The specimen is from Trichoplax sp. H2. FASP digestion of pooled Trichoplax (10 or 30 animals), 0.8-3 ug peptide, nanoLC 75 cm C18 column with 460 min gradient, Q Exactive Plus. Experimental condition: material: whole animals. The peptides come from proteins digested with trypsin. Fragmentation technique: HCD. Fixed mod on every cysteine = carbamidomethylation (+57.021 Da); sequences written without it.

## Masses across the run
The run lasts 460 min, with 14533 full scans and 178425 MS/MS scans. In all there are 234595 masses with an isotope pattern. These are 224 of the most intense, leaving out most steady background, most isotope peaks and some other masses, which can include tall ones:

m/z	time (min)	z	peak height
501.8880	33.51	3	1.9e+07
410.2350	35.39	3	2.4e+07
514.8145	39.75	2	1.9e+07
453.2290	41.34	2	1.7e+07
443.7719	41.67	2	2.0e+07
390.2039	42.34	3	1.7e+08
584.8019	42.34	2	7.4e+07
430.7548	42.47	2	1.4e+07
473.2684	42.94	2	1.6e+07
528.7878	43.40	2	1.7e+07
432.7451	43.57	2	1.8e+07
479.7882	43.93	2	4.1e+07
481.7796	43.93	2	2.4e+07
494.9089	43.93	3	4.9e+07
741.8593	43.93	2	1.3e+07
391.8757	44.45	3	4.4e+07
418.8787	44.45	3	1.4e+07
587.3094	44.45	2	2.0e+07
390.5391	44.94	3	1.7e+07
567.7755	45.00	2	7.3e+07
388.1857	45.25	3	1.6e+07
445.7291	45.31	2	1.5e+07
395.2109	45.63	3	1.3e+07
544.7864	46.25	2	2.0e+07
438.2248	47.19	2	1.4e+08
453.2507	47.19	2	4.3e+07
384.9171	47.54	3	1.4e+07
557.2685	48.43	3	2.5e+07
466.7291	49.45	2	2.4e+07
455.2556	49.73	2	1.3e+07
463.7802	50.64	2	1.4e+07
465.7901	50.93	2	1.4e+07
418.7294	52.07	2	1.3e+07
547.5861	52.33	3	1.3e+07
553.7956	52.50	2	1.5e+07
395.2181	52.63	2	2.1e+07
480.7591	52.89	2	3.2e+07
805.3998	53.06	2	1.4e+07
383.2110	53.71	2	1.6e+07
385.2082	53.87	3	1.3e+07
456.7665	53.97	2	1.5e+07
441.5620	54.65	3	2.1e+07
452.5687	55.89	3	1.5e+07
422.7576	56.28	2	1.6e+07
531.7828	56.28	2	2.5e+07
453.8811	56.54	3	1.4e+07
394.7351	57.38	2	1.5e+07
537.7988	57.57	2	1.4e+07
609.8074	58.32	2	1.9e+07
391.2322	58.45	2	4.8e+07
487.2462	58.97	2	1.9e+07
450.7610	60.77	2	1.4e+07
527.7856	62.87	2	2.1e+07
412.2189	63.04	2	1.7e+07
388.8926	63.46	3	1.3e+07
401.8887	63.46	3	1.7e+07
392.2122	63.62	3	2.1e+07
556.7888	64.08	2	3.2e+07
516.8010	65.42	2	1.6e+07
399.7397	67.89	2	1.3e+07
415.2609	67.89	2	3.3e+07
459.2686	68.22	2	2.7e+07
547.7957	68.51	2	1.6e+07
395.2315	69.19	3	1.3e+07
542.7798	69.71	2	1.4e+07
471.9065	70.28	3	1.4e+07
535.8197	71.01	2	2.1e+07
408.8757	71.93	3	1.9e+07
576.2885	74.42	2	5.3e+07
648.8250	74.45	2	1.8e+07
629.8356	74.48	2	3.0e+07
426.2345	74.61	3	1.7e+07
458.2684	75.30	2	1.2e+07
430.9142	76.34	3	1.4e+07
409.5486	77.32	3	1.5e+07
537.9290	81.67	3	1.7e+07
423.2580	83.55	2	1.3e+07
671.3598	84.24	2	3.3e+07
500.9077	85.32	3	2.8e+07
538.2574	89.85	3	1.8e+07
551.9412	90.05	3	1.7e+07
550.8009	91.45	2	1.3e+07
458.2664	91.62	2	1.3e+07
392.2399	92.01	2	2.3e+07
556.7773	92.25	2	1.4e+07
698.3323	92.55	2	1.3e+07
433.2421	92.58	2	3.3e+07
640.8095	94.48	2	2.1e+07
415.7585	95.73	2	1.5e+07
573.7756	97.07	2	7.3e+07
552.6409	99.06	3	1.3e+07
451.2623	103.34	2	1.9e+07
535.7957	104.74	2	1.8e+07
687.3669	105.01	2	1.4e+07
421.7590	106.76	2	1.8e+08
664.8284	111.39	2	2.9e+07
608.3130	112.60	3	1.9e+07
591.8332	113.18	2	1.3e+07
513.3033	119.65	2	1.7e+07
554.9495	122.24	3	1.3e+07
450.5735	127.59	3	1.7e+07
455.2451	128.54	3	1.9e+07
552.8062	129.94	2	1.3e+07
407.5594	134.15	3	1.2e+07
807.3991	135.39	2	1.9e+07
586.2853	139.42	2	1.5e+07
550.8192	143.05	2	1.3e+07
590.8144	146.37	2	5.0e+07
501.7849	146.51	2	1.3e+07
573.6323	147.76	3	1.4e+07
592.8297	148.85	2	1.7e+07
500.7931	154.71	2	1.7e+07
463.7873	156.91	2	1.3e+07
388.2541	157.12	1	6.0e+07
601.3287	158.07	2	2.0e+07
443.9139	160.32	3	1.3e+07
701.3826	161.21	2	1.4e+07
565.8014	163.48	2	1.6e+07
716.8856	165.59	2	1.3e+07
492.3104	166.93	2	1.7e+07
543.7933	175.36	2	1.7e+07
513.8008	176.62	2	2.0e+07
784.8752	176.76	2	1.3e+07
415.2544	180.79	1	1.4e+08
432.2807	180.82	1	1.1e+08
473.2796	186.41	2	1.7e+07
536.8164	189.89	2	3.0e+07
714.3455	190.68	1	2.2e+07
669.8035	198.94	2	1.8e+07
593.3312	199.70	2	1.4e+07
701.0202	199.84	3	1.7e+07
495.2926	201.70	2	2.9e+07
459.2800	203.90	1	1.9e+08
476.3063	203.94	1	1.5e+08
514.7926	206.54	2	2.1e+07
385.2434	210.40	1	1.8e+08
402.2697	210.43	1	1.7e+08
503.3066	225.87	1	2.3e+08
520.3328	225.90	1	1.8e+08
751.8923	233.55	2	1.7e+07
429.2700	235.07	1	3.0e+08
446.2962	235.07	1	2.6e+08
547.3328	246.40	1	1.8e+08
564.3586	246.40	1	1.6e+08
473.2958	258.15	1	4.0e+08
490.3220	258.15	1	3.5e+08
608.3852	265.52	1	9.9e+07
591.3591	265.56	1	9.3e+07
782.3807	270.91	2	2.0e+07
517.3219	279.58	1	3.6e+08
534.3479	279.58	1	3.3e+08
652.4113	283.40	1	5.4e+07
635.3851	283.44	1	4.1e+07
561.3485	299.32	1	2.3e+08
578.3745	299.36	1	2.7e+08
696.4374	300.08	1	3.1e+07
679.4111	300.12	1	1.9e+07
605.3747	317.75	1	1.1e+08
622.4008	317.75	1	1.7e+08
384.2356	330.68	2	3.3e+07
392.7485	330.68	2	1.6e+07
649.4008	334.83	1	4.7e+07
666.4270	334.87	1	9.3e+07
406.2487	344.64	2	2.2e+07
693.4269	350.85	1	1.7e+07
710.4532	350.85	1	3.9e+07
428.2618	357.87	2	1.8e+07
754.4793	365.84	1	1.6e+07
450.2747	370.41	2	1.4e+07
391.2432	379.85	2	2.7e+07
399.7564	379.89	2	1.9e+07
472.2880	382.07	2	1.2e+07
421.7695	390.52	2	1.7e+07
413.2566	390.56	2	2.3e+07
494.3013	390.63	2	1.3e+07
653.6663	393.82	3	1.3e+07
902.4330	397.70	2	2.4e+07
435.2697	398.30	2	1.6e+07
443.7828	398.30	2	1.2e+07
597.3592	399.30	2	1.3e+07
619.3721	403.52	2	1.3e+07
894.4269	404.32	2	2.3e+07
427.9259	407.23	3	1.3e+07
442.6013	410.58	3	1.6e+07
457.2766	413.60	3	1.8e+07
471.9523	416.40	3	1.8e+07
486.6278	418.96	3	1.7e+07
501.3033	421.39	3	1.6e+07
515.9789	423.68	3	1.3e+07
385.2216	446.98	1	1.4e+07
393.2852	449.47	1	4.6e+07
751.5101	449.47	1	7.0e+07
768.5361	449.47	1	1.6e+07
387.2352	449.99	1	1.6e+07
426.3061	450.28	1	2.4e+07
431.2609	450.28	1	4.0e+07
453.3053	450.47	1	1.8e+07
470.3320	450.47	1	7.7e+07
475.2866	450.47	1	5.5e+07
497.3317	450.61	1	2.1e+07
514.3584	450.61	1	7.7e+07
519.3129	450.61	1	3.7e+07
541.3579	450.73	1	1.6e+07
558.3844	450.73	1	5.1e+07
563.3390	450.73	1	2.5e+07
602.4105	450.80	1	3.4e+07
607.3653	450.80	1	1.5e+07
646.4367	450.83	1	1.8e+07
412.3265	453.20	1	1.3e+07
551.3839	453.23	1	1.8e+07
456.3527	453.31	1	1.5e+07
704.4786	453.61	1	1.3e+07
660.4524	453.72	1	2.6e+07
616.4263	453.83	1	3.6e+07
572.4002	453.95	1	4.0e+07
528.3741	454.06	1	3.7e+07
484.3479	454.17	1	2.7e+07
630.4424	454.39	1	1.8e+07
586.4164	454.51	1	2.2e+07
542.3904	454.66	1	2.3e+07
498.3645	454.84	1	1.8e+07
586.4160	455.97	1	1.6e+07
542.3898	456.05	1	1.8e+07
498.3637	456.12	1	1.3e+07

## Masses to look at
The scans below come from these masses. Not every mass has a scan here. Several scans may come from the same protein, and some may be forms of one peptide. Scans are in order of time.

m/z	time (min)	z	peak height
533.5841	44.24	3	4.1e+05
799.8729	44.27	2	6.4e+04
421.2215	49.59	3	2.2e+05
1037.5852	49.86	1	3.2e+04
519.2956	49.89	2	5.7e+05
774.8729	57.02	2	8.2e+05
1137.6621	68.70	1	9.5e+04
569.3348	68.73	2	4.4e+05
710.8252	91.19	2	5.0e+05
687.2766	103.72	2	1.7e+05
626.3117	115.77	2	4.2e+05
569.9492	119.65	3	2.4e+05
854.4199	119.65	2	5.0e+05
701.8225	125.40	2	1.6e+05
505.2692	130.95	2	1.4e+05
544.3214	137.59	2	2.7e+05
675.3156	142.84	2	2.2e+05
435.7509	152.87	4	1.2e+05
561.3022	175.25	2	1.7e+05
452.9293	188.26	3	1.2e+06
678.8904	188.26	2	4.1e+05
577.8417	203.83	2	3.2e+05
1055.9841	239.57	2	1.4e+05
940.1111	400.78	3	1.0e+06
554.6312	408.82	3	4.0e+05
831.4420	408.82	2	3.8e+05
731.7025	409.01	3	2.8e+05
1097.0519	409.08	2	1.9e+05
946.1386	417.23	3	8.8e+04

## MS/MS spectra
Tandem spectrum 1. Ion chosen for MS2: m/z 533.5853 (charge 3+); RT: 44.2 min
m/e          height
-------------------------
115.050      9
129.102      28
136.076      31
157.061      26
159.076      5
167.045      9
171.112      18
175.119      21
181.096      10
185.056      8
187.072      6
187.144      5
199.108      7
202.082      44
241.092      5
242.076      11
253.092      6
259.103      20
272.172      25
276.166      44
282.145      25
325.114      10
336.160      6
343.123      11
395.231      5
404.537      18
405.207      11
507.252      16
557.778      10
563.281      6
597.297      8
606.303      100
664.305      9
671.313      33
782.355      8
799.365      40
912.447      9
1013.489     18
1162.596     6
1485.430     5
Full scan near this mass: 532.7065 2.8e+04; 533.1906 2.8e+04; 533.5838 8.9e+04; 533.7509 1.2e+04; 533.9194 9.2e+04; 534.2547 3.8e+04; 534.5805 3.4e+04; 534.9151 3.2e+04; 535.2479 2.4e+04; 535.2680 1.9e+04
Interpreted peaks:
mz,ion
175.119,y1
276.166,y2
405.207,y3
671.313,y5
336.160,y5^2
799.365,y6
912.447,y7
1013.489,y8
507.252,y8^2
557.778,y9^2
606.303,y10^2
202.082,b2
259.103,b3
597.297,y10-H2O^2
185.056,b2-NH3
241.092,b3-H2O
242.076,b3-NH3
159.076,int(GE-CO)
171.112,int(PT-CO)
181.096,int(PT-H2O)
187.072,int(GE)
199.108,int(PT)
Proposed sequence: SNGEPTTIQHEETR
Match probability: 99%
Source protein: calcium/calmodulin-dependent protein kinase (TRIADDRAFT_50756, B3S632, Trichoplax adhaerens)

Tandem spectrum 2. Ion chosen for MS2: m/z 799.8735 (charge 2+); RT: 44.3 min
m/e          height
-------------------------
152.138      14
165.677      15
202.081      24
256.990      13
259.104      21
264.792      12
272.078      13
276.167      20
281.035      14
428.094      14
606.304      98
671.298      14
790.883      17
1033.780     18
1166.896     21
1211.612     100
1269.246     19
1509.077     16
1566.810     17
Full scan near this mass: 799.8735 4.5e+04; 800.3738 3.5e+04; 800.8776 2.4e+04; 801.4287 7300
The same neutral mass as scan 1, in a different charge state and at about the same time. The peaks in common include scan 1's b2, b3, y2 and y10^2.
Interpreted peaks:
mz,ion
276.167,y2
1211.612,y10
606.304,y10^2
202.081,b2
259.104,b3
Proposed sequence: SNGEPTTIQHEETR
Match probability: 90%
Source protein: calcium/calmodulin-dependent protein kinase (TRIADDRAFT_50756, B3S632, Trichoplax adhaerens)

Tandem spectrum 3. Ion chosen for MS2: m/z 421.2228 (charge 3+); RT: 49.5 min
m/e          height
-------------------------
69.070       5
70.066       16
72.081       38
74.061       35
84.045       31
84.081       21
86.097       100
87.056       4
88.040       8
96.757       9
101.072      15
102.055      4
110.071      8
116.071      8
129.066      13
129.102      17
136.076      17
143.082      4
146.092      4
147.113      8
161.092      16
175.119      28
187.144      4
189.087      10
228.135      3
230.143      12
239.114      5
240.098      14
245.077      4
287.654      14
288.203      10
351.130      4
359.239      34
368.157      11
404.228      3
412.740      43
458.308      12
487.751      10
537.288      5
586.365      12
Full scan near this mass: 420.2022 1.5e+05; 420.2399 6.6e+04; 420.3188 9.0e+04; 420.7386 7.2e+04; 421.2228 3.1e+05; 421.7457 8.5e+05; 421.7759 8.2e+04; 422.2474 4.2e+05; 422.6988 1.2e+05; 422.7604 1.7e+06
Interpreted peaks:
mz,ion
175.119,y1
230.143,y3^2
287.654,y4^2
487.751,y8^2
537.288,y9^2
189.087,b2
74.061,a1
161.092,a2
72.081,V immonium
84.045,Q-NH3 immonium
86.097,L/I immonium
88.040,D immonium
101.072,Q immonium
Proposed sequence: TSVATIDDQRR
Match probability: 45%
Source protein: BIG2 domain-containing protein (TRIADDRAFT_51962, B3RLC9, Trichoplax adhaerens), if the peptide is right

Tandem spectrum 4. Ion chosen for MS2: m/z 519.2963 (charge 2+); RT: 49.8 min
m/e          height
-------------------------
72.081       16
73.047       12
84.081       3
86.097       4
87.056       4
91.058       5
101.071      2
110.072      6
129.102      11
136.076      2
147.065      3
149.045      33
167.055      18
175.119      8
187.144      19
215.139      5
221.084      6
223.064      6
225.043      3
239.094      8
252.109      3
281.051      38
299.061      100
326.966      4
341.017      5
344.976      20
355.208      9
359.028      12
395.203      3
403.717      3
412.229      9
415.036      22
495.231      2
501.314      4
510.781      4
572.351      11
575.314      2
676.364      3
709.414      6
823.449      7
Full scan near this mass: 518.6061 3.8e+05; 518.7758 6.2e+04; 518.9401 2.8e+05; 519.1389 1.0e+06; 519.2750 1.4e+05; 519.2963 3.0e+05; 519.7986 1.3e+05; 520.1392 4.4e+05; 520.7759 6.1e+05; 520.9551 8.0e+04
Interpreted peaks:
mz,ion
175.119,y1
501.314,y4
572.351,y5
709.414,y6
355.208,y6^2
823.449,y7
412.229,y7^2
215.139,b2
403.717,y7-NH3^2
187.144,a2
510.781,prec-NH3^2
72.081,V immonium
86.097,L/I immonium
87.056,N immonium
110.072,H immonium
Proposed sequence: TLNHANIVR
Match probability: 99%
Source protein: calcium/calmodulin-dependent protein kinase (TRIADDRAFT_50756, B3S632, Trichoplax adhaerens)

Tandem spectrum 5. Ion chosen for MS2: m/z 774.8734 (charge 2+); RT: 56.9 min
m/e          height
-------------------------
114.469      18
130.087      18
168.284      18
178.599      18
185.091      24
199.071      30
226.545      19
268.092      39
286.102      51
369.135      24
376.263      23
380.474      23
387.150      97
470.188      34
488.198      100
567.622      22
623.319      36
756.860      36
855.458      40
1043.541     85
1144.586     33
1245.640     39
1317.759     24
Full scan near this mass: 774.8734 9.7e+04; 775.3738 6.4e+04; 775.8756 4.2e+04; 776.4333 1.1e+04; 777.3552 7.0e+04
Interpreted peaks:
mz,ion
376.263,y3
855.458,y8
1043.541,y10
1144.586,y11
1245.640,y12
623.319,y12^2
130.087,y1-NH3
199.071,b2-H2O
286.102,b3-H2O
387.150,b4-H2O
488.198,b5-H2O
Proposed sequence: (ac)-SSSTTSTSGTSFTKK
Match probability: 90%
Source protein: calcium/calmodulin-dependent protein kinase (TRIADDRAFT_50756, B3S632, Trichoplax adhaerens)

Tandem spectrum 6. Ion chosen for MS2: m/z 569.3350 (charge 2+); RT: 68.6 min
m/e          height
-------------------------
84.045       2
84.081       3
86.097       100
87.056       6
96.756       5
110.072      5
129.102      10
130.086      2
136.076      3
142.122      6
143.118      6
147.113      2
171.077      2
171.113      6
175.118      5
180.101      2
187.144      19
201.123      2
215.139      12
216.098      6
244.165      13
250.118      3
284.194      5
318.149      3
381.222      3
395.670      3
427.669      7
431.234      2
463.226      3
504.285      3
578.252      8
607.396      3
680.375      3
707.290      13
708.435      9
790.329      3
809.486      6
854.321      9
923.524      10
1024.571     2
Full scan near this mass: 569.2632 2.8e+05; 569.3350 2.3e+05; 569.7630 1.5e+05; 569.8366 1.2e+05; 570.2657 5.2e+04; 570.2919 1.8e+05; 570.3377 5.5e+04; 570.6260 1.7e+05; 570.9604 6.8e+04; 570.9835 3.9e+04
Interpreted peaks:
mz,ion
147.113,y1
244.165,y2
381.222,y3
607.396,y5
708.435,y6
809.486,y7
923.524,y8
1024.571,y9
215.139,b2
129.102,y1-H2O
130.086,y1-NH3
504.285,y9-NH3^2
187.144,a2
216.098,int(TN)
84.081,K-NH3 immonium
86.097,L/I immonium
87.056,N immonium
110.072,H immonium
Proposed sequence: ITNTTILHPK
Match probability: 99%
Source protein: calcium/calmodulin-dependent protein kinase (TRIADDRAFT_50756, B3S632, Trichoplax adhaerens)
Likely also present: LGIM(ox)EDSSNR (2+, m/z 569.26): b2 171.113, y1 175.118, b3 284.194, b4 431.234, y4 463.226, y5 578.252, y6 707.290

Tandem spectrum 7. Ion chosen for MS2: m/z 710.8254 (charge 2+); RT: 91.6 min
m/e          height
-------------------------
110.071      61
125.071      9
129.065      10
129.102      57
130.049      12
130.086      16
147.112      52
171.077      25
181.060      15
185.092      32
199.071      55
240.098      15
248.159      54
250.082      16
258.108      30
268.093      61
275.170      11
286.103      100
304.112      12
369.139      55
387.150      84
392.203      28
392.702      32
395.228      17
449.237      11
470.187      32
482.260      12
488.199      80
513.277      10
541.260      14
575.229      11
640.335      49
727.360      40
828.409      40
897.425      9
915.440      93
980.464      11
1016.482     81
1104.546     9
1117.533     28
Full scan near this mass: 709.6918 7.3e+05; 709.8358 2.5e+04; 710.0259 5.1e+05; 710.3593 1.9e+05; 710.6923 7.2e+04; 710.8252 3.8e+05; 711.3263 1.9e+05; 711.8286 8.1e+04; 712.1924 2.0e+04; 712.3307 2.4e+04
Against scan 5, this peptide measures about 128.10 Da lighter. Shifted by that mass: that scan's y3 to 248.159 (y2 here), y8 to 727.360 (y7 here), y10 to 915.440 (y9 here), y11 to 1016.482 (y10 here), y12 to 1117.533 (y11 here).
Interpreted peaks:
mz,ion
147.112,y1
248.159,y2
395.228,y3
482.260,y4
727.360,y7
828.409,y8
915.440,y9
1016.482,y10
1117.533,y11
130.049,b1
304.112,b3
129.102,y1-H2O
130.086,y1-NH3
897.425,y9-H2O
199.071,b2-H2O
286.103,b3-H2O
387.150,b4-H2O
488.199,b5-H2O
575.229,b6-H2O
Proposed sequence: (ac)-SSSTTSTSGTSFTK
Match probability: 99%
Source protein: calcium/calmodulin-dependent protein kinase (TRIADDRAFT_50756, B3S632, Trichoplax adhaerens)

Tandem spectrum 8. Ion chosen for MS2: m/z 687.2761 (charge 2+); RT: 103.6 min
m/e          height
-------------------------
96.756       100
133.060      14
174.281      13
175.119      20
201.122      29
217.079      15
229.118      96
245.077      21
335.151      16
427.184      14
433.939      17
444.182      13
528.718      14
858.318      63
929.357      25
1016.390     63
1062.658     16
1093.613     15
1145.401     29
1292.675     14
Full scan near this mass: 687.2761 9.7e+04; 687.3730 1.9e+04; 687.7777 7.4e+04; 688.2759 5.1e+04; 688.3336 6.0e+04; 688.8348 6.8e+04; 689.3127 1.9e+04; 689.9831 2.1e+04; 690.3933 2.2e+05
Interpreted peaks:
mz,ion
175.119,y1
335.151,y2
858.318,y6
929.357,y7
1016.390,y8
229.118,b2
427.184,b4-H2O
201.122,a2
245.077,int(DE)
Proposed sequence: LDESACSEFCR
Match probability: 99%
Source protein: BIG2 domain-containing protein (TRIADDRAFT_51962, B3RLC9, Trichoplax adhaerens)

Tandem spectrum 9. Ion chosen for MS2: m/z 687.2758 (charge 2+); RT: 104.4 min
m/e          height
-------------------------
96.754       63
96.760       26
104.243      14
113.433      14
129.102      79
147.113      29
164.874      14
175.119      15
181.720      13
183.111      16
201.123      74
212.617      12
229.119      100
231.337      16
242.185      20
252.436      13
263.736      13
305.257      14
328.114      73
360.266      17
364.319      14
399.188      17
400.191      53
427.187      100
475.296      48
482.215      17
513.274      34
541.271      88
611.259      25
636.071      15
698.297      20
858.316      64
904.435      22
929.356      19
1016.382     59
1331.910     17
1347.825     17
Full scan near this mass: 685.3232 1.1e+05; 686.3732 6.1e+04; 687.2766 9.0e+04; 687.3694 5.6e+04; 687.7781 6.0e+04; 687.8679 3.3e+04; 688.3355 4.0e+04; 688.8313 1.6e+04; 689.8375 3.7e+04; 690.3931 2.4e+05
Same precursor as scan 8. Shared peaks include that scan's b2, y1, y6, y7 and y8.
Interpreted peaks:
mz,ion
175.119,y1
482.215,y3
611.259,y4
698.297,y5
858.316,y6
929.356,y7
1016.382,y8
229.119,b2
427.187,b4-H2O
201.123,a2
Proposed sequence: LDESACSEFCR
Match probability: 99%
Source protein: BIG2 domain-containing protein (TRIADDRAFT_51962, B3RLC9, Trichoplax adhaerens)

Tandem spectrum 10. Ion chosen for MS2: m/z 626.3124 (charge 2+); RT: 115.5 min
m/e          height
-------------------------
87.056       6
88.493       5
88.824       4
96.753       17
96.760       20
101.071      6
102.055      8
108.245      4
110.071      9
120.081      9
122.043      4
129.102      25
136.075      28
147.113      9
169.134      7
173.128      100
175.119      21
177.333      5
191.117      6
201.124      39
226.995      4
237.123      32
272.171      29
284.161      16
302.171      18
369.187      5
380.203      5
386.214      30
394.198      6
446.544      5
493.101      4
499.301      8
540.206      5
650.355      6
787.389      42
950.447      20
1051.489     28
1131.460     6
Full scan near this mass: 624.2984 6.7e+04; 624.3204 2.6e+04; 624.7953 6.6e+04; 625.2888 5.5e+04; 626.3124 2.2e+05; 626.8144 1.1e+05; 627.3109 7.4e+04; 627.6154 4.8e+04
Interpreted peaks:
mz,ion
175.119,y1
272.171,y2
386.214,y3
499.301,y4
787.389,y6
394.198,y6^2
950.447,y7
1051.489,y8
201.124,b2
302.171,b3
369.187,y3-NH3
284.161,b3-H2O
173.128,a2
87.056,N immonium
101.071,Q immonium
136.075,Y immonium
Proposed sequence: SLTYCQINPR
Match probability: 99%
Source protein: BIG2 domain-containing protein (TRIADDRAFT_51962, B3RLC9, Trichoplax adhaerens)

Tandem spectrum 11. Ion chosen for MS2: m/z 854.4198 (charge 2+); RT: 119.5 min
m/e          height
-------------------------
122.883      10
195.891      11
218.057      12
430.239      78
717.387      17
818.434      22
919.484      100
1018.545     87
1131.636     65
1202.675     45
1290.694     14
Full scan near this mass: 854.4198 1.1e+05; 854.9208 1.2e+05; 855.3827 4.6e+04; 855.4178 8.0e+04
Interpreted peaks:
mz,ion
430.239,y4
717.387,y7
818.434,y8
919.484,y9
1018.545,y10
1131.636,y11
1202.675,y12
218.057,b2
Proposed sequence: GCSNSAIVTTTSVGPTR
Match probability: 99%
Source protein: BIG2 domain-containing protein (TRIADDRAFT_51962, B3RLC9, Trichoplax adhaerens)

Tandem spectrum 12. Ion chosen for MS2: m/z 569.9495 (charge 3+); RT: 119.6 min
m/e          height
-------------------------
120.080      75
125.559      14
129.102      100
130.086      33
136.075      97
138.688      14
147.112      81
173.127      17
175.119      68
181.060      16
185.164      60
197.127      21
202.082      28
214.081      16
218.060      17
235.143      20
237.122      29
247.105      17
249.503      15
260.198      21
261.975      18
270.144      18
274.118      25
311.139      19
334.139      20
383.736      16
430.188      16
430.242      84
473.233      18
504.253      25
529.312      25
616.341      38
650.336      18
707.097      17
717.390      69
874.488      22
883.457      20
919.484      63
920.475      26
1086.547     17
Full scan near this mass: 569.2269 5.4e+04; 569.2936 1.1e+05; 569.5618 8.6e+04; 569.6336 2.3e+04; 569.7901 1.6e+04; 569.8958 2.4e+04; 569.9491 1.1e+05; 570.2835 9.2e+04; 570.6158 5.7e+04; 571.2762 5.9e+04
The same neutral mass as scan 11, at another charge and at about the same time. The peaks in common include scan 11's b2, y4, y7 and y9.
Interpreted peaks:
mz,ion
175.119,y1
430.242,y4
529.312,y5
616.341,y6
717.390,y7
919.484,y9
218.060,b2
Proposed sequence: GCSNSAIVTTTSVGPTR
Match probability: 90%
Source protein: BIG2 domain-containing protein (TRIADDRAFT_51962, B3RLC9, Trichoplax adhaerens)

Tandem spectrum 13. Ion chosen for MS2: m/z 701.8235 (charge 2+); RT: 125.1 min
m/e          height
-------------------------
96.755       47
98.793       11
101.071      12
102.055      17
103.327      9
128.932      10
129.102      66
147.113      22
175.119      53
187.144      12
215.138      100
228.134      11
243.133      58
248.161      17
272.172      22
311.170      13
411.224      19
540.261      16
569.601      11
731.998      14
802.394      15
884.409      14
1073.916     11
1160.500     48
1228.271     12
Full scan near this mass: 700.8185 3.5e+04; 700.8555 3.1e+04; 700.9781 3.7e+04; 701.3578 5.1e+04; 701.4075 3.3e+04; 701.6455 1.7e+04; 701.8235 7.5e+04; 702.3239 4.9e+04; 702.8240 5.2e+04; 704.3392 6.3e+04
Interpreted peaks:
mz,ion
147.113,y1
248.161,y2
411.224,y3
540.261,y4
802.394,y6
1160.500,y9
243.133,b2
129.102,y1-H2O
311.170,y5-H2O^2
215.138,a2
101.071,Q immonium
102.055,E immonium
Proposed sequence: LEDDQYVEYTK
Match probability: 99%
Source protein: Transmembrane protein 120 homolog (TRIADDRAFT_59815, B3S6I3, Trichoplax adhaerens)

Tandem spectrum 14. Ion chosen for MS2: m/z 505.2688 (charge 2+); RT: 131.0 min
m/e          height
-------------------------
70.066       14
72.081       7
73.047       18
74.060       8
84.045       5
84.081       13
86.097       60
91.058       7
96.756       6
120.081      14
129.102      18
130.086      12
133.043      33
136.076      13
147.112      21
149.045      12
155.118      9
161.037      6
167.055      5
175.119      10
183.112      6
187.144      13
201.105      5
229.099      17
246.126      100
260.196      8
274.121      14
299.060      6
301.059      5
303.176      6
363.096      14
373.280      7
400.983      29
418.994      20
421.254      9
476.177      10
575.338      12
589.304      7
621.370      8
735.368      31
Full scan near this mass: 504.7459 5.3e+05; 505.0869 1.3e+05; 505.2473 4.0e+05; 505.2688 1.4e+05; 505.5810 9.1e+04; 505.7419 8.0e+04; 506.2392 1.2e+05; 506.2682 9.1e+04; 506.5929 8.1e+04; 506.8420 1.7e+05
Interpreted peaks:
mz,ion
175.119,y1
421.254,y3
621.370,y5
72.081,V immonium
74.060,T immonium
84.045,E-H2O immonium
86.097,L/I immonium
120.081,F immonium
Proposed sequence: EGTTSLFVR
Match probability: 90%
Source protein: BIG2 domain-containing protein (TRIADDRAFT_51962, B3RLC9, Trichoplax adhaerens)

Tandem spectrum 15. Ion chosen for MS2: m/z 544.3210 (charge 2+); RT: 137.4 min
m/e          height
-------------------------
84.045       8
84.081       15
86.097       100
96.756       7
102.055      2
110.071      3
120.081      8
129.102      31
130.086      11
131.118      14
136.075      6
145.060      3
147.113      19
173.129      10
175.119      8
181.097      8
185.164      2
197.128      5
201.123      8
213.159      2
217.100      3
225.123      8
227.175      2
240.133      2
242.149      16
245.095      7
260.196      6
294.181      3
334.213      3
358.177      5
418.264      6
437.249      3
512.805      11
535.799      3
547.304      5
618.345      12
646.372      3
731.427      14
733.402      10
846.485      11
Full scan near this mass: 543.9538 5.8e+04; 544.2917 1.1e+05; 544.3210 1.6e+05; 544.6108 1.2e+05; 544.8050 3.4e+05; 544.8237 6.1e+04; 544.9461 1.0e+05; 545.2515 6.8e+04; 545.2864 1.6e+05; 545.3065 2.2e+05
Interpreted peaks:
mz,ion
147.113,y1
260.196,y2
646.372,y6
733.402,y7
846.485,y8
242.149,b2
129.102,y1-H2O
130.086,y1-NH3
225.123,b2-NH3
535.799,prec-NH3^2
173.129,int(IS-CO)
185.164,int(VI-CO)
201.123,int(IS)
213.159,int(VI)
84.045,E-H2O immonium
84.081,K-NH3 immonium
86.097,L/I immonium
102.055,E immonium
Proposed sequence: IQISEGTVIK
Match probability: 99%
Source protein: BIG2 domain-containing protein (TRIADDRAFT_51962, B3RLC9, Trichoplax adhaerens)
Likely also present: M(ox)PILAETGIK (2+, m/z 544.80): b2 245.095, b3 358.177, y4 418.264, y5 547.304, y6 618.345, y7 731.427

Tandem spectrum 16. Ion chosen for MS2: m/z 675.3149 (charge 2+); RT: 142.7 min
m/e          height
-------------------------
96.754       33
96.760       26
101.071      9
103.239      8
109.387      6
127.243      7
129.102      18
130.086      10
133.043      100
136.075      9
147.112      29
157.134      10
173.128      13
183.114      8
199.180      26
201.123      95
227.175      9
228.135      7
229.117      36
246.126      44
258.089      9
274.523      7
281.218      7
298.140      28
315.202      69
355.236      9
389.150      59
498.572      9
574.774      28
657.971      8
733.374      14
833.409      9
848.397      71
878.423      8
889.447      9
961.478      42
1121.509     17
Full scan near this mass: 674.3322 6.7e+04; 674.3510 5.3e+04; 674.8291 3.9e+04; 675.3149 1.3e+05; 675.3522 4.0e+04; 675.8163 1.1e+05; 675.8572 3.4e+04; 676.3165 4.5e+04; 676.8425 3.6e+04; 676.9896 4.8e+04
Interpreted peaks:
mz,ion
147.112,y1
315.202,y3
733.374,y7
848.397,y8
961.478,y9
1121.509,y10
229.117,b2
389.150,b3
129.102,y1-H2O
130.086,y1-NH3
201.123,a2
133.043,C(cam) immonium
Proposed sequence: DLCLDTDTTPAK
Match probability: 99%
Source protein: BIG2 domain-containing protein (TRIADDRAFT_51962, B3RLC9, Trichoplax adhaerens)

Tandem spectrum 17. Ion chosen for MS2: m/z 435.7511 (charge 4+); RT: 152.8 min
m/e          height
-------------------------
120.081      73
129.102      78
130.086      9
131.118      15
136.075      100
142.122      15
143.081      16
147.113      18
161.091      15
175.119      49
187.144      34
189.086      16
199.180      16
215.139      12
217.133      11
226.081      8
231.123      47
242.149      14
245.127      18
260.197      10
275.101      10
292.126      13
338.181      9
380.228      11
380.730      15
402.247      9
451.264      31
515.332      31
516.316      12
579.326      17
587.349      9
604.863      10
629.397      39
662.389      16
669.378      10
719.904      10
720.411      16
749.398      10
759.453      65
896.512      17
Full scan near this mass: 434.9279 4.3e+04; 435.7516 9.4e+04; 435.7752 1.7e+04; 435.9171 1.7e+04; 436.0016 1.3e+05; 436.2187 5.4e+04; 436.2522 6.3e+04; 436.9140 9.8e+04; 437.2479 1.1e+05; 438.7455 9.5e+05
Interpreted peaks:
mz,ion
175.119,y1
402.247,y3
515.332,y4
662.389,y5
759.453,y6
380.228,y6^2
896.512,y7
604.863,y10^2
669.378,y11^2
719.904,y12^2
215.139,b2
187.144,a2
120.081,F immonium
720.411,y12^2+i
Proposed sequence: ITSTEALKHPFILNR
Match probability: 99%
Source protein: calcium/calmodulin-dependent protein kinase (TRIADDRAFT_50756, B3S632, Trichoplax adhaerens)

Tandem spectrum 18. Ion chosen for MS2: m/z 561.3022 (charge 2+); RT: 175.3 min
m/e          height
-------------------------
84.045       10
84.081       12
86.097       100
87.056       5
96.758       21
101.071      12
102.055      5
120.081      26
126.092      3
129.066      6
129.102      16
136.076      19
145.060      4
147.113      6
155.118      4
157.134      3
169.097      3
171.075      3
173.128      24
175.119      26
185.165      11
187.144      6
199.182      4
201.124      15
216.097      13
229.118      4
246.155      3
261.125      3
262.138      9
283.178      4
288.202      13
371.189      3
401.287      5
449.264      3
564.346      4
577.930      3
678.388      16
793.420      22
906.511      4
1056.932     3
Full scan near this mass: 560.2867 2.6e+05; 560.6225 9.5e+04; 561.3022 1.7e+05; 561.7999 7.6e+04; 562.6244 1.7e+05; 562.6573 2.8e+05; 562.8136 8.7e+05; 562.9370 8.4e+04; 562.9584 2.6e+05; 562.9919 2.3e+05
Interpreted peaks:
mz,ion
175.119,y1
288.202,y2
401.287,y3
564.346,y4
678.388,y5
793.420,y6
906.511,y7
129.066,b2
216.097,b3
101.071,a2
145.060,int(GS)
173.128,int(SL-CO)
201.124,int(SL)
229.118,int(LD)
86.097,L/I immonium
87.056,N immonium
136.076,Y immonium
Proposed sequence: AGSLDNYILR
Match probability: 99%
Source protein: Large ribosomal subunit protein bL28m (TRIADDRAFT_61404, B3SAW5, Trichoplax adhaerens)

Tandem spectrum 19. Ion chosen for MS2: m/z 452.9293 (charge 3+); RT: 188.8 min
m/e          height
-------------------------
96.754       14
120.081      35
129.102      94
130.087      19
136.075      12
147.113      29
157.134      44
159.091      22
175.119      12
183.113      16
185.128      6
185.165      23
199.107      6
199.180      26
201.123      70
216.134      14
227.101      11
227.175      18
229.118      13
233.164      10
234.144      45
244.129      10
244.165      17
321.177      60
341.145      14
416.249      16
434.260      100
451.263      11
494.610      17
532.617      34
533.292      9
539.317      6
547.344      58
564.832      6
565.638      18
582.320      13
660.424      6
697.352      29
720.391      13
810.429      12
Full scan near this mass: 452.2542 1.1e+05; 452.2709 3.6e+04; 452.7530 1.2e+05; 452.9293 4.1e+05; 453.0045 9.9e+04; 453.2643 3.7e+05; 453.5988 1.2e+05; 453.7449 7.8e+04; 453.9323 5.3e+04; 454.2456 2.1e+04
Interpreted peaks:
mz,ion
147.113,y1
234.144,y2
321.177,y3
434.260,y4
547.344,y5
660.424,y6
564.832,y10^2
229.118,b2
697.352,b6
810.429,b7
129.102,y1-H2O
130.087,y1-NH3
216.134,y2-H2O
416.249,y4-H2O
201.123,a2
199.107,int(PE-CO)
199.180,int(LL-CO)
227.101,int(PE)
227.175,int(LL)
341.145,int(PEN)
Proposed sequence: DLKPENLLLSSK
Match probability: 99%
Source protein: calcium/calmodulin-dependent protein kinase (TRIADDRAFT_50756, B3S632, Trichoplax adhaerens)

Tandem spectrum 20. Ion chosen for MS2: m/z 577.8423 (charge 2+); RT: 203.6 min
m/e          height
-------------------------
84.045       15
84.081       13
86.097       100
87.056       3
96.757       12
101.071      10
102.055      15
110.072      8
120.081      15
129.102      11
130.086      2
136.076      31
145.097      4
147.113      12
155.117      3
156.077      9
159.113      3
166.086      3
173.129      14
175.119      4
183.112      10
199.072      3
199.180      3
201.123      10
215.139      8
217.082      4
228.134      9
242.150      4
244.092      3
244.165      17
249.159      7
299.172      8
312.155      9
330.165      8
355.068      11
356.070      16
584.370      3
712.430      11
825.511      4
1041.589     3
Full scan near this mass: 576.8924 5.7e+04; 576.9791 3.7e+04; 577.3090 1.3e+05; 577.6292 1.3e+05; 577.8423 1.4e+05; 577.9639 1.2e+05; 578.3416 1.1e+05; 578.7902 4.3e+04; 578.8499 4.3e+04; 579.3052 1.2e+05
Interpreted peaks:
mz,ion
147.113,y1
244.165,y2
584.370,y5
712.430,y6
825.511,y7
1041.589,y9
201.123,b2
330.165,b3
129.102,y1-H2O
130.086,y1-NH3
183.112,b2-H2O
312.155,b3-H2O
173.129,a2
199.072,int(SE-H2O)
217.082,int(SE)
228.134,int(LN)
242.150,int(IQ)
84.045,E-H2O immonium
84.081,K-NH3 immonium
86.097,L/I immonium
87.056,N immonium
101.071,Q immonium
102.055,E immonium
Proposed sequence: LSEIQLNLPK
Match probability: 99%
Source protein: Transmembrane protein 120 homolog (TRIADDRAFT_59815, B3S6I3, Trichoplax adhaerens)

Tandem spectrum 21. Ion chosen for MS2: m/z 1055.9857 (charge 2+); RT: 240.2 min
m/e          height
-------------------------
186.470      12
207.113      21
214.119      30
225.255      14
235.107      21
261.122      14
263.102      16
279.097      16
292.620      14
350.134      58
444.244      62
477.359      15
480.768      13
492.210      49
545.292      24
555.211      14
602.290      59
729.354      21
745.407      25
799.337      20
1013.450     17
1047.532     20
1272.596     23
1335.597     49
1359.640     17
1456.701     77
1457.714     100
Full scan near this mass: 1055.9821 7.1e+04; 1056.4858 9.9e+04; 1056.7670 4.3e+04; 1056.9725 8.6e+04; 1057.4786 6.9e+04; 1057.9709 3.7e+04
Interpreted peaks:
mz,ion
444.244,y4
545.292,y5
745.407,y7
1359.640,y12
1456.701,y13
214.119,b3
492.210,b5
350.134,int(AYD)
1457.714,y13+i
Proposed sequence: AAAYDYPSPEWDSITPEAK
Match probability: 90%
Source protein: calcium/calmodulin-dependent protein kinase (TRIADDRAFT_50756, B3S632, Trichoplax adhaerens)

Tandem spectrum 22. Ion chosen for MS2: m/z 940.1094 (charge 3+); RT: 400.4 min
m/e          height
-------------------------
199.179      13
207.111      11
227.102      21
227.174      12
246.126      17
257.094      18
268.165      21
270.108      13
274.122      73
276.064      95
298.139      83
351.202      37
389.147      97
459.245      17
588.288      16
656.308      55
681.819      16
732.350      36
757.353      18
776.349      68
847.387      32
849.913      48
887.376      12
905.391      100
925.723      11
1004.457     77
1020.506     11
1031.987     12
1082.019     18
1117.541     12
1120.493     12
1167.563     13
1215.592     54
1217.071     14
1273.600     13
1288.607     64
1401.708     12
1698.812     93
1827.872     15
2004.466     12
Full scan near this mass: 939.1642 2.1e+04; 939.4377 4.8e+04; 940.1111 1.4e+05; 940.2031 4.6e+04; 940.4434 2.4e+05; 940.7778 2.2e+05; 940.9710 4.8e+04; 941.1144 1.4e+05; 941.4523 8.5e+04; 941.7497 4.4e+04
Interpreted peaks:
mz,ion
459.245,y3
588.288,y4
776.349,y6
905.391,y7
1004.457,y8
1117.541,y9
1288.607,y11
1401.708,y12
1698.812,y15
849.913,y15^2
1827.872,y16
1082.019,y19^2
1215.592,y22^2
274.122,b2
389.147,b3
656.308,b6
757.353,b7
1120.493,b10
887.376,y7-H2O
246.126,a2
227.102,int(EP)
268.165,int(PGL)
270.108,int(DPG)
276.064,int(CD)
298.139,int(PEA)
Proposed sequence: LCDPGLTSFEPEALGNLVEGMEFHR
Match probability: 99%
Source protein: calcium/calmodulin-dependent protein kinase (TRIADDRAFT_50756, B3S632, Trichoplax adhaerens)

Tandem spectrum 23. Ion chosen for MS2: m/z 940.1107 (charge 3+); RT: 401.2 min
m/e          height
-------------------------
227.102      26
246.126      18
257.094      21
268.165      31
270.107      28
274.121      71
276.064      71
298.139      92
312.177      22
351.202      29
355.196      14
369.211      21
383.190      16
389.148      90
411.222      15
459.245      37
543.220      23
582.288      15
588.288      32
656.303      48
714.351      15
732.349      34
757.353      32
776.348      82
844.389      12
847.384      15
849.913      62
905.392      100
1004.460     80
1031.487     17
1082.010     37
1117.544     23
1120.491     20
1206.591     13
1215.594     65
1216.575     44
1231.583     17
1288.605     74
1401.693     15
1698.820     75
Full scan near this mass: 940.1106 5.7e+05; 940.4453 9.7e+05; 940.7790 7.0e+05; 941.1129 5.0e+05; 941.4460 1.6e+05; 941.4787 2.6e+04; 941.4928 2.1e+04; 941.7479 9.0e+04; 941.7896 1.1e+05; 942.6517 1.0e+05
The same precursor as scan 22. The peaks in common include that scan's y8, y9, y11, y12, y15, y15^2, y19^2 and y22^2.
Interpreted peaks:
mz,ion
312.177,y2
459.245,y3
588.288,y4
776.348,y6
905.392,y7
1004.460,y8
1117.544,y9
1231.583,y10
1288.605,y11
1401.693,y12
1698.820,y15
849.913,y15^2
1031.487,y18^2
1082.010,y19^2
1215.594,y22^2
274.121,b2
389.148,b3
543.220,b5
656.303,b6
757.353,b7
844.389,b8
1120.491,b10
1206.591,y22-H2O^2
246.126,a2
227.102,int(EP)
268.165,int(PGL)
270.107,int(DPG)
276.064,int(CD)
298.139,int(PEA)
369.211,int(PGLT)
383.190,int(DPGL)
411.222,int(PEAL)
582.288,int(PEALGN)
Proposed sequence: LCDPGLTSFEPEALGNLVEGMEFHR
Match probability: 99%
Source protein: calcium/calmodulin-dependent protein kinase (TRIADDRAFT_50756, B3S632, Trichoplax adhaerens)

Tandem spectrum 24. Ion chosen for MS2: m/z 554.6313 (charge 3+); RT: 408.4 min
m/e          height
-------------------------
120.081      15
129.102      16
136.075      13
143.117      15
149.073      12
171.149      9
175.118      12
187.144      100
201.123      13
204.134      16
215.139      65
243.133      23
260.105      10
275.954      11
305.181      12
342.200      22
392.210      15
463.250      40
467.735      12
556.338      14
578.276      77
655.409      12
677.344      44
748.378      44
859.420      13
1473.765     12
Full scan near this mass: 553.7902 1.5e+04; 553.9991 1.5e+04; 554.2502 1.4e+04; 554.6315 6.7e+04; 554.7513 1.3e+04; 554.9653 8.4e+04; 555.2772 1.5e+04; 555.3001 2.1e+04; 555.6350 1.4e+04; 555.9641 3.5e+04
Interpreted peaks:
mz,ion
204.134,y2
305.181,y3
392.210,y4
463.250,y5
578.276,y6
677.344,y7
748.378,y8
215.139,b2
556.338,b5
655.409,b6
129.102,y1-H2O
859.420,y9-NH3
187.144,a2
243.133,int(IE)
260.105,int(MQ)
342.200,int(IEV)
Proposed sequence: TLIEVVMQAVDASTGK
Match probability: 99%
Source protein: BIG2 domain-containing protein (TRIADDRAFT_51962, B3RLC9, Trichoplax adhaerens)

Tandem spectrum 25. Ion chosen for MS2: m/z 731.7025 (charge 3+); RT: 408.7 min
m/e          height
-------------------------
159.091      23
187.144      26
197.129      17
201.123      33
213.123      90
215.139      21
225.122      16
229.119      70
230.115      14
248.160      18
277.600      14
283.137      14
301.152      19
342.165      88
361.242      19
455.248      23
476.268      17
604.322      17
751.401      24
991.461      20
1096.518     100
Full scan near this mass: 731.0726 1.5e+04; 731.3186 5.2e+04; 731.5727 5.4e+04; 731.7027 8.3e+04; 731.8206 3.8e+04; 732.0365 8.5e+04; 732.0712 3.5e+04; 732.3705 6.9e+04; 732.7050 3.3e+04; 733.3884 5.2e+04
Interpreted peaks:
mz,ion
248.160,y2
361.242,y3
476.268,y4
604.322,y5
751.401,y6
1096.518,y9
213.123,b2
342.165,b3
455.248,b4
991.461,y8-H2O
187.144,int(LT-CO)
197.129,int(LT-H2O)
201.123,int(VT)
215.139,int(LT)
229.119,int(VE)
230.115,int(TQ)
283.137,int(NSV-H2O)
301.152,int(NSV)
Proposed sequence: (ac)-AVELNSVTQISEEFQDLTK
Match probability: 99%
Source protein: Transmembrane protein 120 homolog (TRIADDRAFT_59815, B3S6I3, Trichoplax adhaerens)

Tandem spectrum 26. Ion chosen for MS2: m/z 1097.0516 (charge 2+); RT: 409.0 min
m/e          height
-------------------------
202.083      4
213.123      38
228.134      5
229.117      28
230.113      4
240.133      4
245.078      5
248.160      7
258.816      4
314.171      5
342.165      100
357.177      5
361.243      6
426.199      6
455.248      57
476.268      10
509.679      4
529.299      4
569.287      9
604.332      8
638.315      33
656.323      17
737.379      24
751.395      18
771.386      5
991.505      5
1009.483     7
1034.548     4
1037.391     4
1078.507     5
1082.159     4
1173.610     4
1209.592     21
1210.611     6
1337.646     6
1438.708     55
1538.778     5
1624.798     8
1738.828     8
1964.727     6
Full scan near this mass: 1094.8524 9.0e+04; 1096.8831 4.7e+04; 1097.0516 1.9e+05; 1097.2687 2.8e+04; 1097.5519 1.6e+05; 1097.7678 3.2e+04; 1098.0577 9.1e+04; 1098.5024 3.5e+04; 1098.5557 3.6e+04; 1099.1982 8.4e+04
Same neutral mass as scan 25, in a different charge state and at about the same time. Shared peaks include scan 25's b2, b3, b4, y2, y3, y4, y5 and y6.
Interpreted peaks:
mz,ion
248.160,y2
361.243,y3
476.268,y4
604.332,y5
751.395,y6
1009.483,y8
1209.592,y10
1337.646,y11
1438.708,y12
1624.798,y14
1738.828,y15
213.123,b2
342.165,b3
455.248,b4
569.287,b5
656.323,b6
1078.507,y9-H2O
638.315,b6-H2O
737.379,b7-H2O
314.171,a3
202.083,int(NS)
228.134,int(LN)
229.117,int(VE)
230.113,int(TQ)
357.177,int(ELN)
Proposed sequence: (ac)-AVELNSVTQISEEFQDLTK
Match probability: 99%
Source protein: Transmembrane protein 120 homolog (TRIADDRAFT_59815, B3S6I3, Trichoplax adhaerens)

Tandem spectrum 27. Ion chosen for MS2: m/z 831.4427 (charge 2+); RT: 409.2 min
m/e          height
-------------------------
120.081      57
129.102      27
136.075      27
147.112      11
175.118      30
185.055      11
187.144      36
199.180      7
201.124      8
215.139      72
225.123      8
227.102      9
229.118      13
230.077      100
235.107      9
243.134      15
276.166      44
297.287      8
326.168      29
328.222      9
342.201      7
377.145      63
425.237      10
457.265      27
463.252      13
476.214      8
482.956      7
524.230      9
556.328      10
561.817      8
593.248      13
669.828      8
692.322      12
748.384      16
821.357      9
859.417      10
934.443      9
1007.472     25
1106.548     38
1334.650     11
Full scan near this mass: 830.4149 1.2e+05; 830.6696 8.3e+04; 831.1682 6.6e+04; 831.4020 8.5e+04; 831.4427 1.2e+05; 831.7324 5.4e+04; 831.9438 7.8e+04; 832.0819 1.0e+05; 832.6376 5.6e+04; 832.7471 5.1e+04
The same neutral mass as scan 24, in a different charge state. The peaks in common include scan 24's b2, b5, y5 and y8.
Interpreted peaks:
mz,ion
147.112,y1
463.252,y5
748.384,y8
1007.472,y10
1106.548,y11
1334.650,y13
215.139,b2
328.222,b3
457.265,b4
556.328,b5
129.102,y1-H2O
859.417,y9-NH3
187.144,a2
342.201,int(IEV)
Proposed sequence: TLIEVVMQAVDASTGK
Match probability: 99%
Source protein: BIG2 domain-containing protein (TRIADDRAFT_51962, B3RLC9, Trichoplax adhaerens)

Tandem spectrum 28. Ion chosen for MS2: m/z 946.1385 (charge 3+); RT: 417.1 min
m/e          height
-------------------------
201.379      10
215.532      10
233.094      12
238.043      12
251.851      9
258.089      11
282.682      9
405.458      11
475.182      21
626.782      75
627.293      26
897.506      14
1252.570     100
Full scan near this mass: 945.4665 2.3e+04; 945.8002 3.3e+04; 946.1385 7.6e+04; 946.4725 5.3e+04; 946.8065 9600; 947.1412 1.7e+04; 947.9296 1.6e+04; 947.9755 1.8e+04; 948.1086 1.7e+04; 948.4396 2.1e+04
Interpreted peaks:
mz,ion
1252.570,y9
626.782,y9^2
897.506,b8
233.094,a2
258.089,int(PC)
475.182,int(PDFD)
Proposed sequence: MEPVLTLLPDFDVIPCYQWLEEK isolated at M+1
Match probability: 60%
Source protein: BIG2 domain-containing protein (TRIADDRAFT_51962, B3RLC9, Trichoplax adhaerens), if the peptide is right

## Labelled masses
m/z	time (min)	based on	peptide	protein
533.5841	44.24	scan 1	SNGEPTTIQHEETR	calcium/calmodulin-dependent protein kinase (B3S632)
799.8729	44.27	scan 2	SNGEPTTIQHEETR	calcium/calmodulin-dependent protein kinase (B3S632)
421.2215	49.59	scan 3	TSVATIDDQRR (only a guess)	BIG2 domain-containing protein (B3RLC9), if the peptide is right
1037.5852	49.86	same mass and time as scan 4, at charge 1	TLNHANIVR	calcium/calmodulin-dependent protein kinase (B3S632)
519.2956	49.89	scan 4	TLNHANIVR	calcium/calmodulin-dependent protein kinase (B3S632)
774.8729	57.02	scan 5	(ac)-SSSTTSTSGTSFTKK	calcium/calmodulin-dependent protein kinase (B3S632)
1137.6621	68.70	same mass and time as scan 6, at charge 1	ITNTTILHPK	calcium/calmodulin-dependent protein kinase (B3S632)
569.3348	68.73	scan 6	ITNTTILHPK	calcium/calmodulin-dependent protein kinase (B3S632)
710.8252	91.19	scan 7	(ac)-SSSTTSTSGTSFTK	calcium/calmodulin-dependent protein kinase (B3S632)
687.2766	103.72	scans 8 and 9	LDESACSEFCR	BIG2 domain-containing protein (B3RLC9)
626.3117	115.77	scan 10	SLTYCQINPR	BIG2 domain-containing protein (B3RLC9)
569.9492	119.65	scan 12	GCSNSAIVTTTSVGPTR	BIG2 domain-containing protein (B3RLC9)
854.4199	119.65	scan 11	GCSNSAIVTTTSVGPTR	BIG2 domain-containing protein (B3RLC9)
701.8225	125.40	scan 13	LEDDQYVEYTK	Transmembrane protein 120 homolog (B3S6I3)
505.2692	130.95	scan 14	EGTTSLFVR	BIG2 domain-containing protein (B3RLC9)
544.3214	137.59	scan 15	IQISEGTVIK	BIG2 domain-containing protein (B3RLC9)
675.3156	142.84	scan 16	DLCLDTDTTPAK	BIG2 domain-containing protein (B3RLC9)
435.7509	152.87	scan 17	ITSTEALKHPFILNR	calcium/calmodulin-dependent protein kinase (B3S632)
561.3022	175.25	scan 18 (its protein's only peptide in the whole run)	AGSLDNYILR	Large ribosomal subunit protein bL28m (B3SAW5) (rests on one peptide)
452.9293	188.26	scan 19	DLKPENLLLSSK	calcium/calmodulin-dependent protein kinase (B3S632)
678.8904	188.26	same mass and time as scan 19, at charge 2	DLKPENLLLSSK	calcium/calmodulin-dependent protein kinase (B3S632)
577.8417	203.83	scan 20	LSEIQLNLPK	Transmembrane protein 120 homolog (B3S6I3)
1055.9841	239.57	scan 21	AAAYDYPSPEWDSITPEAK	calcium/calmodulin-dependent protein kinase (B3S632)
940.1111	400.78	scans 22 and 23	LCDPGLTSFEPEALGNLVEGMEFHR	calcium/calmodulin-dependent protein kinase (B3S632)
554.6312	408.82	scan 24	TLIEVVMQAVDASTGK	BIG2 domain-containing protein (B3RLC9)
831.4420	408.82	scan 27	TLIEVVMQAVDASTGK	BIG2 domain-containing protein (B3RLC9)
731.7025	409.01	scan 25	(ac)-AVELNSVTQISEEFQDLTK	Transmembrane protein 120 homolog (B3S6I3)
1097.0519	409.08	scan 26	(ac)-AVELNSVTQISEEFQDLTK	Transmembrane protein 120 homolog (B3S6I3)
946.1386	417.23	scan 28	MEPVLTLLPDFDVIPCYQWLEEK isolated at M+1 (uncertain)	BIG2 domain-containing protein (B3RLC9), if the peptide is right

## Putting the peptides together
- Scans 1, 2, 4, 5, 6, 7, 17, 19, 21, 22 and 23: 9 peptides of calcium/calmodulin-dependent protein kinase (TRIADDRAFT_50756, B3S632, Trichoplax adhaerens). These scans cover residues 2-16, 70-78, 139-150, 231-249, 264-278, 368-392, 400-409 and 431-444 of its 468 residues.
- Scans 8, 9, 10, 11, 12, 14, 15, 16, 24 and 27: 7 peptides of BIG2 domain-containing protein (TRIADDRAFT_51962, B3RLC9, Trichoplax adhaerens). These scans cover residues 78-94, 371-380, 937-957, 1125-1140, 1622-1631 and 1767-1777 of its 1883 residues. Scans 3 and 28 may belong here too.
- Scans 13, 20, 25 and 26: 3 peptides of Transmembrane protein 120 homolog (TRIADDRAFT_59815, B3S6I3, Trichoplax adhaerens). These scans cover residues 2-20, 25-35 and 95-104 of its 235 residues.